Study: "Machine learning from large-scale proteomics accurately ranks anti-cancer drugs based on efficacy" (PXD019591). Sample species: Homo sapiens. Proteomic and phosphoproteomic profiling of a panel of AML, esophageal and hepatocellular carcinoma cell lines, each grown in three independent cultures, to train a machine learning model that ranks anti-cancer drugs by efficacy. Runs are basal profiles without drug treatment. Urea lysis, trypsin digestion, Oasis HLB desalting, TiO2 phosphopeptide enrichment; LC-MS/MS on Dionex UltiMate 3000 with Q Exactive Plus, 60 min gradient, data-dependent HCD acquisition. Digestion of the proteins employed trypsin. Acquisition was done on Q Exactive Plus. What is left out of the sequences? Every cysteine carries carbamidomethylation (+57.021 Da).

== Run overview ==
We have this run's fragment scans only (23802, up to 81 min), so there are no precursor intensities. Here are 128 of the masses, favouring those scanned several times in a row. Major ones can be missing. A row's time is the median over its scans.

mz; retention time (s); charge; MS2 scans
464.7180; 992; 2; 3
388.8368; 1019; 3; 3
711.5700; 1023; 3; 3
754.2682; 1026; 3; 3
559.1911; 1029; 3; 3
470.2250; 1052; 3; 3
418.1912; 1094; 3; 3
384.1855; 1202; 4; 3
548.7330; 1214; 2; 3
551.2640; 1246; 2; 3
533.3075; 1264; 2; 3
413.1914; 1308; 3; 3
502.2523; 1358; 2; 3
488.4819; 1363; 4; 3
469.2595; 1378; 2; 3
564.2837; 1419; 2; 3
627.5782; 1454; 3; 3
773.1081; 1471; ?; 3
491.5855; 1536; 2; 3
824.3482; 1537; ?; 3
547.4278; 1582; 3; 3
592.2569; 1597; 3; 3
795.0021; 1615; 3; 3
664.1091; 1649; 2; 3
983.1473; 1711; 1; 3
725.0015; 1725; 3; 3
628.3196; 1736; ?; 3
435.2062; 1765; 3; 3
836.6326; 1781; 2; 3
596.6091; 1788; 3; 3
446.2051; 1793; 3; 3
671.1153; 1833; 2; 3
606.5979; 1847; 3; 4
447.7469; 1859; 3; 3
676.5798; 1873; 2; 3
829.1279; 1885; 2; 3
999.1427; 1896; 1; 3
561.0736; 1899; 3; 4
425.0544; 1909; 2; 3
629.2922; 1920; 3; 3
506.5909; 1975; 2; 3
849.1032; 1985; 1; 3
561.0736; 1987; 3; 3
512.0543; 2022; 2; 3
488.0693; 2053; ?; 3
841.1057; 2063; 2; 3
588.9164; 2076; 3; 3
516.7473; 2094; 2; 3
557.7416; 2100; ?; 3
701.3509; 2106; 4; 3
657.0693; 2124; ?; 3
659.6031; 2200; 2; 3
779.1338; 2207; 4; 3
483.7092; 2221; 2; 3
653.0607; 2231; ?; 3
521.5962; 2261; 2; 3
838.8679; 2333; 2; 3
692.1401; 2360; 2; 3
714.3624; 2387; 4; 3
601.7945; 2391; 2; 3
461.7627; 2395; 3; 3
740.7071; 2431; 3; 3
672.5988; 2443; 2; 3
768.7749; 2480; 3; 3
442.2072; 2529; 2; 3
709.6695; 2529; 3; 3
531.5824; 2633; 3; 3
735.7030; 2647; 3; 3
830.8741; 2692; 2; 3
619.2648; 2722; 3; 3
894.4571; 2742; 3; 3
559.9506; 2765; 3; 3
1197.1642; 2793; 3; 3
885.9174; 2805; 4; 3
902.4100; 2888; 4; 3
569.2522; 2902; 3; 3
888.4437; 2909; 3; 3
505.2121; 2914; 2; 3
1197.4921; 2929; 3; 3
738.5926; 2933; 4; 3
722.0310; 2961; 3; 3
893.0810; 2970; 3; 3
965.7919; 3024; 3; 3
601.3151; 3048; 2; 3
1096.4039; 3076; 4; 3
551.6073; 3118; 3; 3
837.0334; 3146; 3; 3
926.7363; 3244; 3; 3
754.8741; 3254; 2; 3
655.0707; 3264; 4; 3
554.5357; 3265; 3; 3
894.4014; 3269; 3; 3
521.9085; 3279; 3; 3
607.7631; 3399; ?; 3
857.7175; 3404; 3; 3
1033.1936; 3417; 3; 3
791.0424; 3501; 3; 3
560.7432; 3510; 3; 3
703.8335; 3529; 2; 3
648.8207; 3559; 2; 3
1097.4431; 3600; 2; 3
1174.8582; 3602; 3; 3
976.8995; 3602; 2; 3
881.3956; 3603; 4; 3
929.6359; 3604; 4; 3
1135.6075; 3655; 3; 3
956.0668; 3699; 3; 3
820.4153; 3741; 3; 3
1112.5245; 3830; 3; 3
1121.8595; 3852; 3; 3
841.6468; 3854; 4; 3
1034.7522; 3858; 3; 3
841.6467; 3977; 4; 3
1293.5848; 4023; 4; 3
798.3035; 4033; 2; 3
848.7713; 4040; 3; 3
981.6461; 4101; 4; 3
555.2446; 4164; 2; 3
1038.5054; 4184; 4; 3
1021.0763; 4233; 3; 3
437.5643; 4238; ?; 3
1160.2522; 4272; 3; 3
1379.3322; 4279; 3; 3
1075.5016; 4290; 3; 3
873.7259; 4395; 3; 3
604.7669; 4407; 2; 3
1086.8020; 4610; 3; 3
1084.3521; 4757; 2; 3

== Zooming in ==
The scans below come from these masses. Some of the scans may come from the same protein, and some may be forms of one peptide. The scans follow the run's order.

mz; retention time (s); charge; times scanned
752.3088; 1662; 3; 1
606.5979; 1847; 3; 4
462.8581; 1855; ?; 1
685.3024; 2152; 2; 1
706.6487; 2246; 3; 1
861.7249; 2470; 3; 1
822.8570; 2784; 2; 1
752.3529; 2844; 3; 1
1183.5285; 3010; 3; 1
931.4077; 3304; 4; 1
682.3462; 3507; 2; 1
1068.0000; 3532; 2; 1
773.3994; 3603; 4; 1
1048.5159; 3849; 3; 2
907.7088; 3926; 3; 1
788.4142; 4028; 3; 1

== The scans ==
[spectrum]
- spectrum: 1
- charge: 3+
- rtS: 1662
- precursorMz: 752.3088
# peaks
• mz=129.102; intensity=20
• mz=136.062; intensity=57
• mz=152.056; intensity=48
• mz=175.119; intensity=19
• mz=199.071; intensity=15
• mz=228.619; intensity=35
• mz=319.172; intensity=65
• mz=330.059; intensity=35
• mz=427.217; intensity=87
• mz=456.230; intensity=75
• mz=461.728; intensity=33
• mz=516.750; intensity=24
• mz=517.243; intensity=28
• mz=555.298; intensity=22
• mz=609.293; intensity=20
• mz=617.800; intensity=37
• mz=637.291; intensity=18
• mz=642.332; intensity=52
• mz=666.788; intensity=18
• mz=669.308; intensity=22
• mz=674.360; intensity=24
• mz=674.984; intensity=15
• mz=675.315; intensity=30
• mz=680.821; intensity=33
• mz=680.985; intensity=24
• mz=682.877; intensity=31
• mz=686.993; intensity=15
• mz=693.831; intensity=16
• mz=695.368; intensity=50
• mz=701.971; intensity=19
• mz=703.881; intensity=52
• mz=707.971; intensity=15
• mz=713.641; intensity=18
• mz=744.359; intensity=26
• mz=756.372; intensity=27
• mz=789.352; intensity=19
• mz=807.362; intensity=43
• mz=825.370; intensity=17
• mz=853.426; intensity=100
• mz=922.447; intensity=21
Assignments: 175.119 [y1] | 199.071 [b2-H2O] | 228.619 [y4^2] | 319.172 [y3] | 427.217 [y8^2] | 456.230 [y4] | 461.728 [y9-H3PO4^2] | 555.298 [y5] | 617.800 [y12-H3PO4^2] | 637.291 [b6-H3PO4] | 642.332 [y6] | 666.788 [y12^2] | 756.372 [y7] | 825.370 [b8-H3PO4] | 853.426 [y8] | 922.447 [y9-H3PO4]
Possible identities: {"ESLS(ph)THTSPSQS(ph)PNSVHGSR": "30%", "ES(ph)LSTHTSPSQS(ph)PNSVHGSR": "25%", "ESLSTHTS(ph)PSQS(ph)PNSVHGSR": "25%", "ESLST(ph)HTSPSQS(ph)PNSVHGSR": "15%"}

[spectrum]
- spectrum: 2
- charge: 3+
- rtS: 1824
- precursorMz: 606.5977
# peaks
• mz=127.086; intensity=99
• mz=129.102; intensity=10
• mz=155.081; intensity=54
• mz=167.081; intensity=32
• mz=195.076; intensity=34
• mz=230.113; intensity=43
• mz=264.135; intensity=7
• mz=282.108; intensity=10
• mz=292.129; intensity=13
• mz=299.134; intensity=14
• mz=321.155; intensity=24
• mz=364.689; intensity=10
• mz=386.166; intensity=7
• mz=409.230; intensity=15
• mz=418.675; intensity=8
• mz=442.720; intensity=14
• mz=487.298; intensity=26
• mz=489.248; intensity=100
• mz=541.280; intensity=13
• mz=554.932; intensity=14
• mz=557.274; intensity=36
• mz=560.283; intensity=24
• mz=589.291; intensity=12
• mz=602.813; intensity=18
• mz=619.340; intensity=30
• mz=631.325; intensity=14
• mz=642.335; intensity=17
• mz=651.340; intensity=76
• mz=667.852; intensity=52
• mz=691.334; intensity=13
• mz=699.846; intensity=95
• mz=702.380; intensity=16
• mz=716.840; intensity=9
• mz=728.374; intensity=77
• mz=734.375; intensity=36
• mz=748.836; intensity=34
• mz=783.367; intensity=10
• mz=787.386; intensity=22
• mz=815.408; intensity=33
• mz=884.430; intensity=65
Assignments: none
Possible identities: no peptide assigned

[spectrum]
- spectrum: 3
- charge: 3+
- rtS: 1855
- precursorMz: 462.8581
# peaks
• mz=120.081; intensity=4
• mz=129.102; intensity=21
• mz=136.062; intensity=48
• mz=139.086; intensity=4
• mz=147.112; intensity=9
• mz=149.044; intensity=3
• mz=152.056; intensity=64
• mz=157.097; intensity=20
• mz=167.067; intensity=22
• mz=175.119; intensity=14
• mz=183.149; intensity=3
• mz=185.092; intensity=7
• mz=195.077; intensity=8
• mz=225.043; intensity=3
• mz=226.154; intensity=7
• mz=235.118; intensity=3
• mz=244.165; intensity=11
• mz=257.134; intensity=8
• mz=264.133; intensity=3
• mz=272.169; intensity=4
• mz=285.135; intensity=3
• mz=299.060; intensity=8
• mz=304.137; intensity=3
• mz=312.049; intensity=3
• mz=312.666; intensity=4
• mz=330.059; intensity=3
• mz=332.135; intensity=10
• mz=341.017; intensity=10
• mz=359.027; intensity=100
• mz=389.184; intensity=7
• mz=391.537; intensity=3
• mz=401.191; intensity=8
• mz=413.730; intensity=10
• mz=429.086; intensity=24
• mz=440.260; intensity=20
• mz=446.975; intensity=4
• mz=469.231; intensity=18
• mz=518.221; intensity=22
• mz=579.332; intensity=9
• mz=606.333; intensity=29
Assignments: 157.097 [a2] | 175.119 [y1] | 185.092 [b2] | 264.133 [b3-H2O] | 304.137 [y5^2] | 440.260 [y4] | 606.333 [y6-H3PO4]
Possible identities: {"SPPS(ph)PHPS(ph)PPAR": "75%", "S(ph)PPSPHPS(ph)PPAR": "15%"}

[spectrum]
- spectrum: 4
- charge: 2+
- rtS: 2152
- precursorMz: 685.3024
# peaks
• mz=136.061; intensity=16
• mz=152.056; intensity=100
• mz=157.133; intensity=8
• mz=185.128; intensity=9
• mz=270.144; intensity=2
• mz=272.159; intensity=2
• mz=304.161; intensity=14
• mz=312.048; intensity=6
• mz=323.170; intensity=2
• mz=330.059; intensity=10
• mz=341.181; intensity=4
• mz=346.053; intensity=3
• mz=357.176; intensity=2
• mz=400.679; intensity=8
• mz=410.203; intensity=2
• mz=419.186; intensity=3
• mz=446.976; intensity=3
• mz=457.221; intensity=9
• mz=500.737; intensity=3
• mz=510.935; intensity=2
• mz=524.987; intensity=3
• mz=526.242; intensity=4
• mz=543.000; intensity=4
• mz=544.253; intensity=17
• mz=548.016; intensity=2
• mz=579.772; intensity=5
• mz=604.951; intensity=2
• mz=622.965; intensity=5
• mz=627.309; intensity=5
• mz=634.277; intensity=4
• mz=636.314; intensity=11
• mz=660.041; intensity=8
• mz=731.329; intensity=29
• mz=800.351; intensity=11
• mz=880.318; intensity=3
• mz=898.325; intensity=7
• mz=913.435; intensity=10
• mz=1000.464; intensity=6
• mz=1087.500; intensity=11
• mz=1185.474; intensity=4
Assignments: 157.133 [a2] | 185.128 [b2] | 272.159 [b3] | 304.161 [y2] | 341.181 [b4-H2O] | 400.679 [y7-H3PO4^2] | 419.186 [y3] | 457.221 [y8-H3PO4^2] | 500.737 [y9-H3PO4^2] | 544.253 [y10-H3PO4^2] | 579.772 [y11-H3PO4^2] | 634.277 [y5] | 636.314 [precursor-H3PO4^2] | 731.329 [y6] | 800.351 [y7-H3PO4] | 880.318 [y7-H2O] | 898.325 [y7] | 913.435 [y8-H3PO4] | 1000.464 [y9-H3PO4] | 1087.500 [y10-H3PO4] | 1185.474 [y10]
Possible identities: {"LASSLS(ph)PSQDER": "99%"}

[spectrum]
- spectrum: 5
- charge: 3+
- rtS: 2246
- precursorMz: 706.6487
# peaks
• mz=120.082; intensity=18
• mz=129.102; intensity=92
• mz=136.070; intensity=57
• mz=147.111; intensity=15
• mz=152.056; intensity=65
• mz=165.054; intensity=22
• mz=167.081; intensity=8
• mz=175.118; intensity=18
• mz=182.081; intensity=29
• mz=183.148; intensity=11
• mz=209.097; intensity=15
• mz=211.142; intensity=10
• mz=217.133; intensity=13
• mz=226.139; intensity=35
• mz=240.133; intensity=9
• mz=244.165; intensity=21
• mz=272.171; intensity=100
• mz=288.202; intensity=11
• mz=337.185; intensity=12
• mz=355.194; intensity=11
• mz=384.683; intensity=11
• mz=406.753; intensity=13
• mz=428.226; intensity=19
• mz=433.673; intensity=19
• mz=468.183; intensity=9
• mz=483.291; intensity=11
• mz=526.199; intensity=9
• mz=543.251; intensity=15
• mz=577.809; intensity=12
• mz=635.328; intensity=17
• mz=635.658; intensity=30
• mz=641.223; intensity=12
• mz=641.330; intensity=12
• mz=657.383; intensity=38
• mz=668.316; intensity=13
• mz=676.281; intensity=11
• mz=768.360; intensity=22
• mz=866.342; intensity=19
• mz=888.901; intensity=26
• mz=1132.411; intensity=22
Assignments: 120.082 [immonium F] | 175.118 [y1] | 272.171 [y2] | 337.185 [b3-H2O] | 355.194 [b3] | 384.683 [y7-H3PO4^2] | 428.226 [y4-H3PO4] | 433.673 [y7^2] | 468.183 [y8-H3PO4^2] | 483.291 [b4] | 526.199 [y4] | 543.251 [y5-H3PO4] | 577.809 [b11-H3PO4^2] | 641.223 [y5] | 768.360 [y7-H3PO4] | 866.342 [y7]
Possible identities: {"KPEKPLFSSAS(ph)PQDSS(ph)PR": "75%", "KPEKPLFSSAS(ph)PQDS(ph)SPR": "10%"}

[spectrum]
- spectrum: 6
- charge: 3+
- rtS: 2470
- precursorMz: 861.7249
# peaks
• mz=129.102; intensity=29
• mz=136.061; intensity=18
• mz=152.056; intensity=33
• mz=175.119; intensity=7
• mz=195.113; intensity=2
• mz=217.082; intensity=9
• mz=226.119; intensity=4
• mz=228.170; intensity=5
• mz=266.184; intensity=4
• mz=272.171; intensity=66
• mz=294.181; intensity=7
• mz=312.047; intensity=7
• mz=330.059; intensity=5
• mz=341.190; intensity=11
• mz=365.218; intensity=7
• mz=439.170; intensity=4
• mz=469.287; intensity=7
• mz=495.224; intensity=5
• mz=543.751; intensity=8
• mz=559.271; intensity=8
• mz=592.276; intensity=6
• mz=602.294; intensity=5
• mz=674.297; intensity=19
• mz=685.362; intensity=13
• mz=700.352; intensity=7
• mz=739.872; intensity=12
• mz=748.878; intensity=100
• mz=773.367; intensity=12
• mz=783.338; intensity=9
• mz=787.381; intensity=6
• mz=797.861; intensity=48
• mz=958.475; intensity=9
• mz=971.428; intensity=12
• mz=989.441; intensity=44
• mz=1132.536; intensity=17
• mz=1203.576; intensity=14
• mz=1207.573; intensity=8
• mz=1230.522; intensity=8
Assignments: 175.119 [y1] | 195.113 [int PP] | 217.082 [b2] | 228.170 [int VK] | 272.171 [y2] | 294.181 [int PPV] | 341.190 [y3-H3PO4] | 365.218 [int PPVA] | 439.170 [y3] | 469.287 [y4-H3PO4] | 495.224 [b9^2] | 543.751 [b10^2] | 559.271 [b5] | 592.276 [b11^2] | 602.294 [y11-H3PO4^2] | 674.297 [b6] | 685.362 [y6-H3PO4] | 700.352 [y13-H3PO4^2] | 748.878 [y14-H3PO4^2] | 783.338 [y6] | 787.381 [b7] | 797.861 [y14^2] | 958.475 [y8-H3PO4] | 971.428 [b9-H2O] | 989.441 [b9] | 1132.536 [y10-H3PO4] | 1203.576 [y11-H3PO4] | 1230.522 [y10]
Possible identities: {"TDVKDDLSDPPVASSCISEKS(ph)PR": "99%"}

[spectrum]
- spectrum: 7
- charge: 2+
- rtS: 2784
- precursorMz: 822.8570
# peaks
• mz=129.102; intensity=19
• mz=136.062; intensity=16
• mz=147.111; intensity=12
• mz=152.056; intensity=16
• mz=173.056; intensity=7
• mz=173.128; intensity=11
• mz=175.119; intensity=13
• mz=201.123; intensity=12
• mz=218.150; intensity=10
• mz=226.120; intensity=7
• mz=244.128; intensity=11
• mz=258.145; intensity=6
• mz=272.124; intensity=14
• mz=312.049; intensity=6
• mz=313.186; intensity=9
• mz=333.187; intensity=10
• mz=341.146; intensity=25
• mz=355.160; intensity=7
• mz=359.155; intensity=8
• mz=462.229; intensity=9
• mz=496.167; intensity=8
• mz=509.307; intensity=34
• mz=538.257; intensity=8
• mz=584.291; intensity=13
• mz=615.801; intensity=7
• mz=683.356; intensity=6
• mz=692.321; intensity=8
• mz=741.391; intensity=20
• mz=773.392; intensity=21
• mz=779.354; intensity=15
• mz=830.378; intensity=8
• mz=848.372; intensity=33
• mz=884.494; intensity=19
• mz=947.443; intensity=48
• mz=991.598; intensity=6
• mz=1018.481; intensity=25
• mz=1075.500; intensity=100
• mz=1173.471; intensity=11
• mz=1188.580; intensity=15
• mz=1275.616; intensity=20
Assignments: 173.056 [b2] | 173.128 [int SL-CO] | 175.119 [y1] | 201.123 [int SL] | 244.128 [a3] | 258.145 [int SLG] | 272.124 [b3] | 333.187 [y3] | 341.146 [b4-H2O] | 359.155 [b4] | 462.229 [y4] | 538.257 [y11-H3PO4^2] | 692.321 [y6] | 779.354 [y7] | 848.372 [y8-H3PO4] | 947.443 [y9-H3PO4] | 1018.481 [y10-H3PO4] | 1075.500 [y11-H3PO4] | 1173.471 [y11] | 1188.580 [y12-H3PO4] | 1275.616 [y13-H3PO4]
Possible identities: {"DGVSLGAVS(ph)STEEASR": "95%"}

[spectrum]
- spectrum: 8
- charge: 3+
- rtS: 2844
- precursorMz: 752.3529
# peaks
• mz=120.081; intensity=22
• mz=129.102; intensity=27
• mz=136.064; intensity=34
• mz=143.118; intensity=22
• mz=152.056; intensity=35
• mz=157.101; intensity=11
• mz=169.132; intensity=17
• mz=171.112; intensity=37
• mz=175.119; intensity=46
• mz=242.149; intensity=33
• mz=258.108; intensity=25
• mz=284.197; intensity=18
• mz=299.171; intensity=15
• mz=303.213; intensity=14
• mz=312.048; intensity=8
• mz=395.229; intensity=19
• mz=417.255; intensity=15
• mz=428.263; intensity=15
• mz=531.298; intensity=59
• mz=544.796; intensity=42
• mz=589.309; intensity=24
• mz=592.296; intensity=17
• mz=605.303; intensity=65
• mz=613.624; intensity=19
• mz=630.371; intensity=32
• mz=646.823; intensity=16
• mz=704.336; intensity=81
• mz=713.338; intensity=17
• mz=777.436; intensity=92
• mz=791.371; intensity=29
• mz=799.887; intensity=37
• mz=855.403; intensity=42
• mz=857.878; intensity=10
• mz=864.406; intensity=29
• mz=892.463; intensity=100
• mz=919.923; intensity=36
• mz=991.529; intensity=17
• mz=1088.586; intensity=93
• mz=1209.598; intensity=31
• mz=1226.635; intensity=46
Assignments: 120.081 [immonium F] | 143.118 [a2] | 171.112 [b2] | 175.119 [y1] | 242.149 [int LQ] | 258.108 [int QE] | 284.197 [b3] | 299.171 [int GLQ] | 303.213 [y2] | 395.229 [b4-NH3] | 417.255 [y3] | 531.298 [y4] | 544.796 [y9^2] | 630.371 [y5] | 777.436 [y6] | 857.878 [y15^2] | 892.463 [y7] | 991.529 [y8] | 1088.586 [y9]
Possible identities: {"LGLQEGSNNSS(ph)PVDFVNNKR": "70%", "LGLQEGSNNS(ph)SPVDFVNNKR": "15%", "LGLQEGS(ph)NNSSPVDFVNNKR": "15%"}

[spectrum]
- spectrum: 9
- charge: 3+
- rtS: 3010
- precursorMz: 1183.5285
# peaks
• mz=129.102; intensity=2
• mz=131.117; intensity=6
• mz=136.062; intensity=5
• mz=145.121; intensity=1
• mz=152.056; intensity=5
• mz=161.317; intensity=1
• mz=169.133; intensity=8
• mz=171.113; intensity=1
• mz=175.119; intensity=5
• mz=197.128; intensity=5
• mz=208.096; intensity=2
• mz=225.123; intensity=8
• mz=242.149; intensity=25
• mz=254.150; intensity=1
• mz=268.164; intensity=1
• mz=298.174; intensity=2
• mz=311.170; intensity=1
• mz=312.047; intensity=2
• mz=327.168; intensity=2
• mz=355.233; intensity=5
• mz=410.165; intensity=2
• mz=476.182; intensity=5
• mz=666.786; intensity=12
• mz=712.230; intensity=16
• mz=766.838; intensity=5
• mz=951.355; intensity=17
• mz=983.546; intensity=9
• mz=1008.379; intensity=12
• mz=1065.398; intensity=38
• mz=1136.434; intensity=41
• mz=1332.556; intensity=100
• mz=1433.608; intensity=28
Assignments: 169.133 [int PV-CO] | 171.113 [int LG] | 175.119 [y1] | 197.128 [int PV] | 225.123 [b2-NH3] | 242.149 [b2] | 268.164 [int PVA] | 298.174 [int TPV] | 355.233 [b3] | 476.182 [y8^2] | 666.786 [y13^2] | 712.230 [y5] | 951.355 [y8] | 1008.379 [y9] | 1065.398 [y10] | 1136.434 [y11] | 1332.556 [y13] | 1433.608 [y14]
Possible identities: {"LQLGTSQEGQGQTAS(ph)HGELLTPVAGGPAAGCCCR": "30%", "LQLGTS(ph)QEGQGQTASHGELLTPVAGGPAAGCCCR": "30%", "LQLGT(ph)SQEGQGQTASHGELLTPVAGGPAAGCCCR": "15%", "LQLGTSQEGQGQT(ph)ASHGELLTPVAGGPAAGCCCR": "15%"}

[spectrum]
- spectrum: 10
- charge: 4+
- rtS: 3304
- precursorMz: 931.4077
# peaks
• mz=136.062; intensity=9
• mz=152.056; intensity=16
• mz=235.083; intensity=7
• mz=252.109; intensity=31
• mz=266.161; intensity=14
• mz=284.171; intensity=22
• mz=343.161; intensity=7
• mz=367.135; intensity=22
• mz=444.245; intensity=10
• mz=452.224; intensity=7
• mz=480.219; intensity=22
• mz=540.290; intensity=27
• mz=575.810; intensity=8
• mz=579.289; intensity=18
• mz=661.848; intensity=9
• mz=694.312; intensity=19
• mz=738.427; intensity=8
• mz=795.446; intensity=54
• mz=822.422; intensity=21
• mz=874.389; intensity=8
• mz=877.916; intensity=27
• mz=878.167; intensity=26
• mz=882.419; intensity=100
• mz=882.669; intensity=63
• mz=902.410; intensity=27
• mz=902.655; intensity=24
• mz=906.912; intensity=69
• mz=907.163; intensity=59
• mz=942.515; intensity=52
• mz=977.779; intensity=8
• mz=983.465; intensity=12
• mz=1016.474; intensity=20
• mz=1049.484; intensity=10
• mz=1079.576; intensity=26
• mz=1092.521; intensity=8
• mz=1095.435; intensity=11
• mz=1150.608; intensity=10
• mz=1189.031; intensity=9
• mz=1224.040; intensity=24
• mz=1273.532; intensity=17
Assignments: 235.083 [b2-NH3] | 252.109 [b2] | 266.161 [y2-H2O] | 284.171 [y2] | 343.161 [int NDI] | 367.135 [b3] | 452.224 [a4] | 480.219 [b4] | 540.290 [y11^2] | 575.810 [y12^2] | 579.289 [b5] | 661.848 [y14^2] | 694.312 [b6] | 738.427 [y8] | 795.446 [y9] | 906.912 [precursor-H3PO4^4] | 907.163 [precursor-H3PO4^4 M+1] | 942.515 [y10] | 1079.576 [y11] | 1095.435 [b20-H3PO4^2] | 1150.608 [y12] | 1273.532 [b24-H3PO4^2]
Possible identities: {"HNDIVDSDS(ph)DAEDRGTLS(ph)AELTAAHFGGGGGLLHK": "25%", "HNDIVDS(ph)DSDAEDRGTLS(ph)AELTAAHFGGGGGLLHK": "20%", "HNDIVDS(ph)DS(ph)DAEDRGTLSAELTAAHFGGGGGLLHK": "15%", "HNDIVDSDS(ph)DAEDRGT(ph)LSAELTAAHFGGGGGLLHK": "10%"}

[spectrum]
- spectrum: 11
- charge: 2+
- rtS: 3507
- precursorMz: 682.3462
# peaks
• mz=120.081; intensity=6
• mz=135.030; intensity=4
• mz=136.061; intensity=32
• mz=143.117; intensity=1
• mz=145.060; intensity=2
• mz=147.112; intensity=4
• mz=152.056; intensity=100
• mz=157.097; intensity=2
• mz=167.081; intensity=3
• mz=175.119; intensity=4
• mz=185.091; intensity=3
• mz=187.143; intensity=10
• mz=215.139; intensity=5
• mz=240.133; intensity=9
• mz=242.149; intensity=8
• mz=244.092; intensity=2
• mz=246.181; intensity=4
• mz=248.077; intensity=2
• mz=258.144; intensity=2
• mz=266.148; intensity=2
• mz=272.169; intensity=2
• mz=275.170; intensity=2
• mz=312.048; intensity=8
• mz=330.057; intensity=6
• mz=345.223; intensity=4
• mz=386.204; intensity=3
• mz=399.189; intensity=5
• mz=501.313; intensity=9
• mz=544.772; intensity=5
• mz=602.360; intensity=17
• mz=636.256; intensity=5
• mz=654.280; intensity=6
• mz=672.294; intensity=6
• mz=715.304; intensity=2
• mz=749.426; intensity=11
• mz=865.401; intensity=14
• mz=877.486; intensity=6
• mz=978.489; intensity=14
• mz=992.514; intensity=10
Assignments: 120.081 [immonium F] | 145.060 [b1] | 147.112 [y1] | 240.133 [b2-H2O] | 246.181 [y2] | 258.144 [b2] | 386.204 [b3] | 544.772 [y9-H2O^2] | 865.401 [y7] | 978.489 [y8]
Possible identities: {"(carb)-TLQLDNNFEVK": "90%"}

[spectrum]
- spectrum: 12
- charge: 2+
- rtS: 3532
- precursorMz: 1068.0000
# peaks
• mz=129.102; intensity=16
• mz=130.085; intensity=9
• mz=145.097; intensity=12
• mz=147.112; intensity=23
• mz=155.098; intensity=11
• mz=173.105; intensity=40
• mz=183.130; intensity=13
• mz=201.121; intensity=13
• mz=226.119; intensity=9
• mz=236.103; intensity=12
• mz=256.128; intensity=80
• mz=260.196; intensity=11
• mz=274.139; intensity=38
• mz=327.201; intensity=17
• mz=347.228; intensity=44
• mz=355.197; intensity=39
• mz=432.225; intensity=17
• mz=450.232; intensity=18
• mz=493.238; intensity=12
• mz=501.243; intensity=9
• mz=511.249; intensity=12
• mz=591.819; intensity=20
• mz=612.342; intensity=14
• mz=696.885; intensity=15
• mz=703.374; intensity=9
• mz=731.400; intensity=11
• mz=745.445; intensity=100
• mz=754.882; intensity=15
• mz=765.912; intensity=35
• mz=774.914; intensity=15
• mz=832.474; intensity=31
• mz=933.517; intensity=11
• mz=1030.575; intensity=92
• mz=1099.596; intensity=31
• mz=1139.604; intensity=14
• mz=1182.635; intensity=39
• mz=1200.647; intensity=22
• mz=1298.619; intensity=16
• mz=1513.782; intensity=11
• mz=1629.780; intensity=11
Assignments: 129.102 [y1-H2O] | 130.085 [y1-NH3] | 145.097 [a2] | 147.112 [y1] | 201.121 [int TV] | 256.128 [b3-H2O] | 260.196 [y2] | 274.139 [b3] | 347.228 [y3] | 355.197 [b4-H2O] | 745.445 [y7] | 754.882 [y14^2] | 832.474 [y8] | 933.517 [y9] | 1030.575 [y10] | 1099.596 [y11-H3PO4] | 1200.647 [y12-H3PO4] | 1298.619 [y12]
Possible identities: {"TATVSS(ph)PLTS(ph)PTSPSTLSLK": "70%", "TATVS(ph)SPLTS(ph)PTSPSTLSLK": "25%"}

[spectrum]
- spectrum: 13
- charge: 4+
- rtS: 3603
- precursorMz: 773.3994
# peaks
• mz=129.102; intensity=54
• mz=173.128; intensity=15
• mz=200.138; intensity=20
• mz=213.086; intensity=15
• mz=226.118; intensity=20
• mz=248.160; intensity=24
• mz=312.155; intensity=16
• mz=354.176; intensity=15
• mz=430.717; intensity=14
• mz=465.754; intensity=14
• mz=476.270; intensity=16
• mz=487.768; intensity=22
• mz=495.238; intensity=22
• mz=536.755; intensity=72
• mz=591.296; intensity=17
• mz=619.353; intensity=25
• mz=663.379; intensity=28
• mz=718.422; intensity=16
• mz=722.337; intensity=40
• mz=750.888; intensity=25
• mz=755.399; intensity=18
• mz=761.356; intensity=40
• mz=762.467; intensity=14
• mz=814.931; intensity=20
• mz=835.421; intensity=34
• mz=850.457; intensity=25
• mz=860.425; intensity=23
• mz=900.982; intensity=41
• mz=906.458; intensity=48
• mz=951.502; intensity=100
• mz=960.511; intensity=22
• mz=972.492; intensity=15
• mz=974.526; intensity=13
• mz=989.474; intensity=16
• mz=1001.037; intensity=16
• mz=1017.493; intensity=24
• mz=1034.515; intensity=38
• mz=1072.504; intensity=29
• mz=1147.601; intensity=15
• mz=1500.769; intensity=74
Assignments: 129.102 [y1-H2O] | 200.138 [int AK] | 226.118 [int PQ] | 248.160 [y2] | 354.176 [int PQQ] | 430.717 [b8^2] | 476.270 [y4] | 495.238 [b9^2] | 536.755 [b10-H2O^2] | 591.296 [y5] | 663.379 [b7-H3PO4] | 722.337 [y6] | 750.888 [y13^2] | 761.356 [b7] | 814.931 [y14^2] | 835.421 [y7] | 850.457 [y15^2] | 860.425 [b8] | 900.982 [y16^2] | 906.458 [y8] | 951.502 [y17^2] | 972.492 [b18^2] | 989.474 [b9] | 1001.037 [y18^2] | 1017.493 [y9-NH3] | 1034.515 [y9] | 1072.504 [b10-H2O] | 1147.601 [y10] | 1500.769 [y13]
Possible identities: {"TS(ph)PKPAVVETVTTAKPQQIQALMDEVTK": "90%", "T(ph)SPKPAVVETVTTAKPQQIQALMDEVTK": "5%"}

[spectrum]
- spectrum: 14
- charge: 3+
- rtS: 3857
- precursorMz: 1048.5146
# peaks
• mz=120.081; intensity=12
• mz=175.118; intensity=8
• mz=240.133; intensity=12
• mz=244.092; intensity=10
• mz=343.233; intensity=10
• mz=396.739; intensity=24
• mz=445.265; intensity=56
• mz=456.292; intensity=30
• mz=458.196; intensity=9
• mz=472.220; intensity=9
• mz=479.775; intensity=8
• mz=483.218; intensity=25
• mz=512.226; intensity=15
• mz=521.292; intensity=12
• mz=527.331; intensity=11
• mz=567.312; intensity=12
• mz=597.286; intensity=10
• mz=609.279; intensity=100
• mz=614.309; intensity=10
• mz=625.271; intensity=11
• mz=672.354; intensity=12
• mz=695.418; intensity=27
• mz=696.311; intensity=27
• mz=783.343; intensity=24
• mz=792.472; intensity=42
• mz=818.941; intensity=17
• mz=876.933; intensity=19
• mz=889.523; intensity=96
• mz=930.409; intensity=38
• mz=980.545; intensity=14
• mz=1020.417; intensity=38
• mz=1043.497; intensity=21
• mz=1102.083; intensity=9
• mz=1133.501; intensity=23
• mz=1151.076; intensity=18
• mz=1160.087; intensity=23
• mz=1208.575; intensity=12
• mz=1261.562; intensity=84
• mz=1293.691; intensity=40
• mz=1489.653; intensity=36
Assignments: 120.081 [immonium F] | 175.118 [y1] | 240.133 [b3-H2O] | 244.092 [int NE] | 396.739 [y8^2] | 445.265 [y9^2] | 456.292 [y4] | 479.775 [y10-H3PO4^2] | 527.331 [y5] | 597.286 [b6-NH3] | 614.309 [b6] | 695.418 [y7] | 792.472 [y8] | 876.933 [y17^2] | 889.523 [y9] | 980.545 [b9] | 1160.087 [y22-H3PO4^2] | 1293.691 [b12-H3PO4]
Possible identities: {"LSGINEIPRPFS(ph)PPVTSNTS(ph)PPPAAPLAR": "65%", "LSGINEIPRPFS(ph)PPVTS(ph)NTSPPPAAPLAR": "10%", "LSGINEIPRPFS(ph)PPVT(ph)SNTSPPPAAPLAR": "5%"}

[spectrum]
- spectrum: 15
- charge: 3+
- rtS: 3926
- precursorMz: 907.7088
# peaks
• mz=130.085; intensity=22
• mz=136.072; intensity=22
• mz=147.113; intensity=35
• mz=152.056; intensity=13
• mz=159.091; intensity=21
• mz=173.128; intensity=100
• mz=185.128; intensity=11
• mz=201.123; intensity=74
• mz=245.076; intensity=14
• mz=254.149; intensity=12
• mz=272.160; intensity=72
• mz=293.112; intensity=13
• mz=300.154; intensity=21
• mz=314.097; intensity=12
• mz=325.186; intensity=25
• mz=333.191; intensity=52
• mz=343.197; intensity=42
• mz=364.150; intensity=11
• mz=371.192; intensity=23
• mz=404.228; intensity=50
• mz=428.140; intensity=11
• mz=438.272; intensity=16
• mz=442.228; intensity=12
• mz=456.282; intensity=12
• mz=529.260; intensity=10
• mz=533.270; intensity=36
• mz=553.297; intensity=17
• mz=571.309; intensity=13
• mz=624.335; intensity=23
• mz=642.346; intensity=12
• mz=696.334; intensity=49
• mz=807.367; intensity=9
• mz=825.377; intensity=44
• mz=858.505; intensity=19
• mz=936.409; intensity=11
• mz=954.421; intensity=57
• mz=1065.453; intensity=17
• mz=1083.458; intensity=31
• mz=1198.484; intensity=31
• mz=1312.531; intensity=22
Assignments: 130.085 [y1-NH3] | 147.113 [y1] | 159.091 [immonium W] | 173.128 [a2] | 185.128 [int LA] | 201.123 [b2] | 245.076 [int DE] | 254.149 [b3-H2O] | 272.160 [b3] | 293.112 [int EY] | 300.154 [int ALD] | 325.186 [b4-H2O] | 333.191 [y2] | 343.197 [b4] | 364.150 [int YEA] | 371.192 [int AALD] | 404.228 [y3] | 438.272 [b5-H2O] | 456.282 [b5] | 533.270 [y4] | 553.297 [b6-H2O] | 571.309 [b6] | 624.335 [b7-H2O] | 642.346 [b7] | 696.334 [y5] | 807.367 [y6-H2O] | 825.377 [y6] | 936.409 [y7-H2O] | 954.421 [y7] | 1065.453 [y8-H2O] | 1083.458 [y8] | 1198.484 [y9] | 1312.531 [y10]
Possible identities: {"SLAALDALNT(ph)DDENDEEEYEAWK": "99%"}

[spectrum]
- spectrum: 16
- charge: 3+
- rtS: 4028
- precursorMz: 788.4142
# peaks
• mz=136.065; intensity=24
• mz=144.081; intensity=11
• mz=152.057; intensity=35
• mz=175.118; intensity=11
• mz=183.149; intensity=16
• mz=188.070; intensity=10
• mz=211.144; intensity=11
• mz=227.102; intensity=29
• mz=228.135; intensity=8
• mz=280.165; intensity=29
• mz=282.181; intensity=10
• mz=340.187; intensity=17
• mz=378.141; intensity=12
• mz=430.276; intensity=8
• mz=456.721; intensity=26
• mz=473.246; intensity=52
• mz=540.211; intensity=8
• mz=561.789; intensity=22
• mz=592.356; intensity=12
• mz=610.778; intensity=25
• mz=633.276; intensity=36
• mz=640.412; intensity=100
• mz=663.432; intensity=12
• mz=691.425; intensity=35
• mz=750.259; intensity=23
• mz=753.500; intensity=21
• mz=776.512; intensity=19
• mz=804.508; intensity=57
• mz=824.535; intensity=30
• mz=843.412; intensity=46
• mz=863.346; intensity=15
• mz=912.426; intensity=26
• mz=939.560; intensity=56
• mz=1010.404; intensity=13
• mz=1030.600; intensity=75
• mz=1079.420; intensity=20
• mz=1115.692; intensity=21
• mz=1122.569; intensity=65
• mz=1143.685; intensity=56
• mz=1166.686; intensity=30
Assignments: 175.118 [y1] | 183.149 [int PL-CO] | 211.144 [int PL] | 227.102 [int PE] | 340.187 [int LPE] | 378.141 [int PLS(ph)] | 456.721 [y8-H3PO4^2] | 473.246 [y4] | 561.789 [y10-H3PO4^2] | 592.356 [b6] | 610.778 [y10^2] | 633.276 [y5] | 663.432 [a7] | 691.425 [b7] | 776.512 [a8] | 804.508 [b8] | 843.412 [y7] | 912.426 [y8-H3PO4] | 1010.404 [y8] | 1030.600 [b10] | 1115.692 [a11] | 1122.569 [y10-H3PO4] | 1143.685 [b11]
Possible identities: {"RPAGPLVLPELPLS(ph)PLCPSNR": "99%"}

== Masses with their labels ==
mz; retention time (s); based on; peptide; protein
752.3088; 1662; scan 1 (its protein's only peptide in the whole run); ESLS(ph)THTSPSQS(ph)PNSVHGSR (site uncertain); RBSN (rests on one peptide)
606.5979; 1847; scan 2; unknown; -
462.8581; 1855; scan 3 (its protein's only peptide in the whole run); SPPS(ph)PHPS(ph)PPAR (site uncertain); CNTLN (rests on one peptide)
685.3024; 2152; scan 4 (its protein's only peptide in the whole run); LASSLS(ph)PSQDER; NOL4L (rests on one peptide)
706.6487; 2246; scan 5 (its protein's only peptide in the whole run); KPEKPLFSSAS(ph)PQDSS(ph)PR (site uncertain); NFIB (rests on one peptide)
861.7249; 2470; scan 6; TDVKDDLSDPPVASSCISEKS(ph)PR; SKA3
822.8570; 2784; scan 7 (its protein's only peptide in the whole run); DGVSLGAVS(ph)STEEASR; SMIM1 (rests on one peptide)
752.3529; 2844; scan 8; LGLQEGSNNSS(ph)PVDFVNNKR (site uncertain); SPAG5
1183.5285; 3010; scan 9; LQLGTSQEGQGQTAS(ph)HGELLTPVAGGPAAGCCCR (site uncertain); CAMK1
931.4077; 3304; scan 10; HNDIVDSDS(ph)DAEDRGTLS(ph)AELTAAHFGGGGGLLHK (only a guess); NOP14, if the peptide is right
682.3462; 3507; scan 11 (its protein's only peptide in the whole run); (carb)-TLQLDNNFEVK; PRPF19 (rests on one peptide)
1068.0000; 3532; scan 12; TATVSS(ph)PLTS(ph)PTSPSTLSLK (site uncertain); BIN2
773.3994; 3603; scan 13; TS(ph)PKPAVVETVTTAKPQQIQALMDEVTK (site uncertain); MARS1
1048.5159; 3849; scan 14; LSGINEIPRPFS(ph)PPVTSNTS(ph)PPPAAPLAR (uncertain); FCHO2, if the peptide is right
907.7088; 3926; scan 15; SLAALDALNT(ph)DDENDEEEYEAWK; MFAP1
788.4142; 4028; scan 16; RPAGPLVLPELPLS(ph)PLCPSNR; KIF18B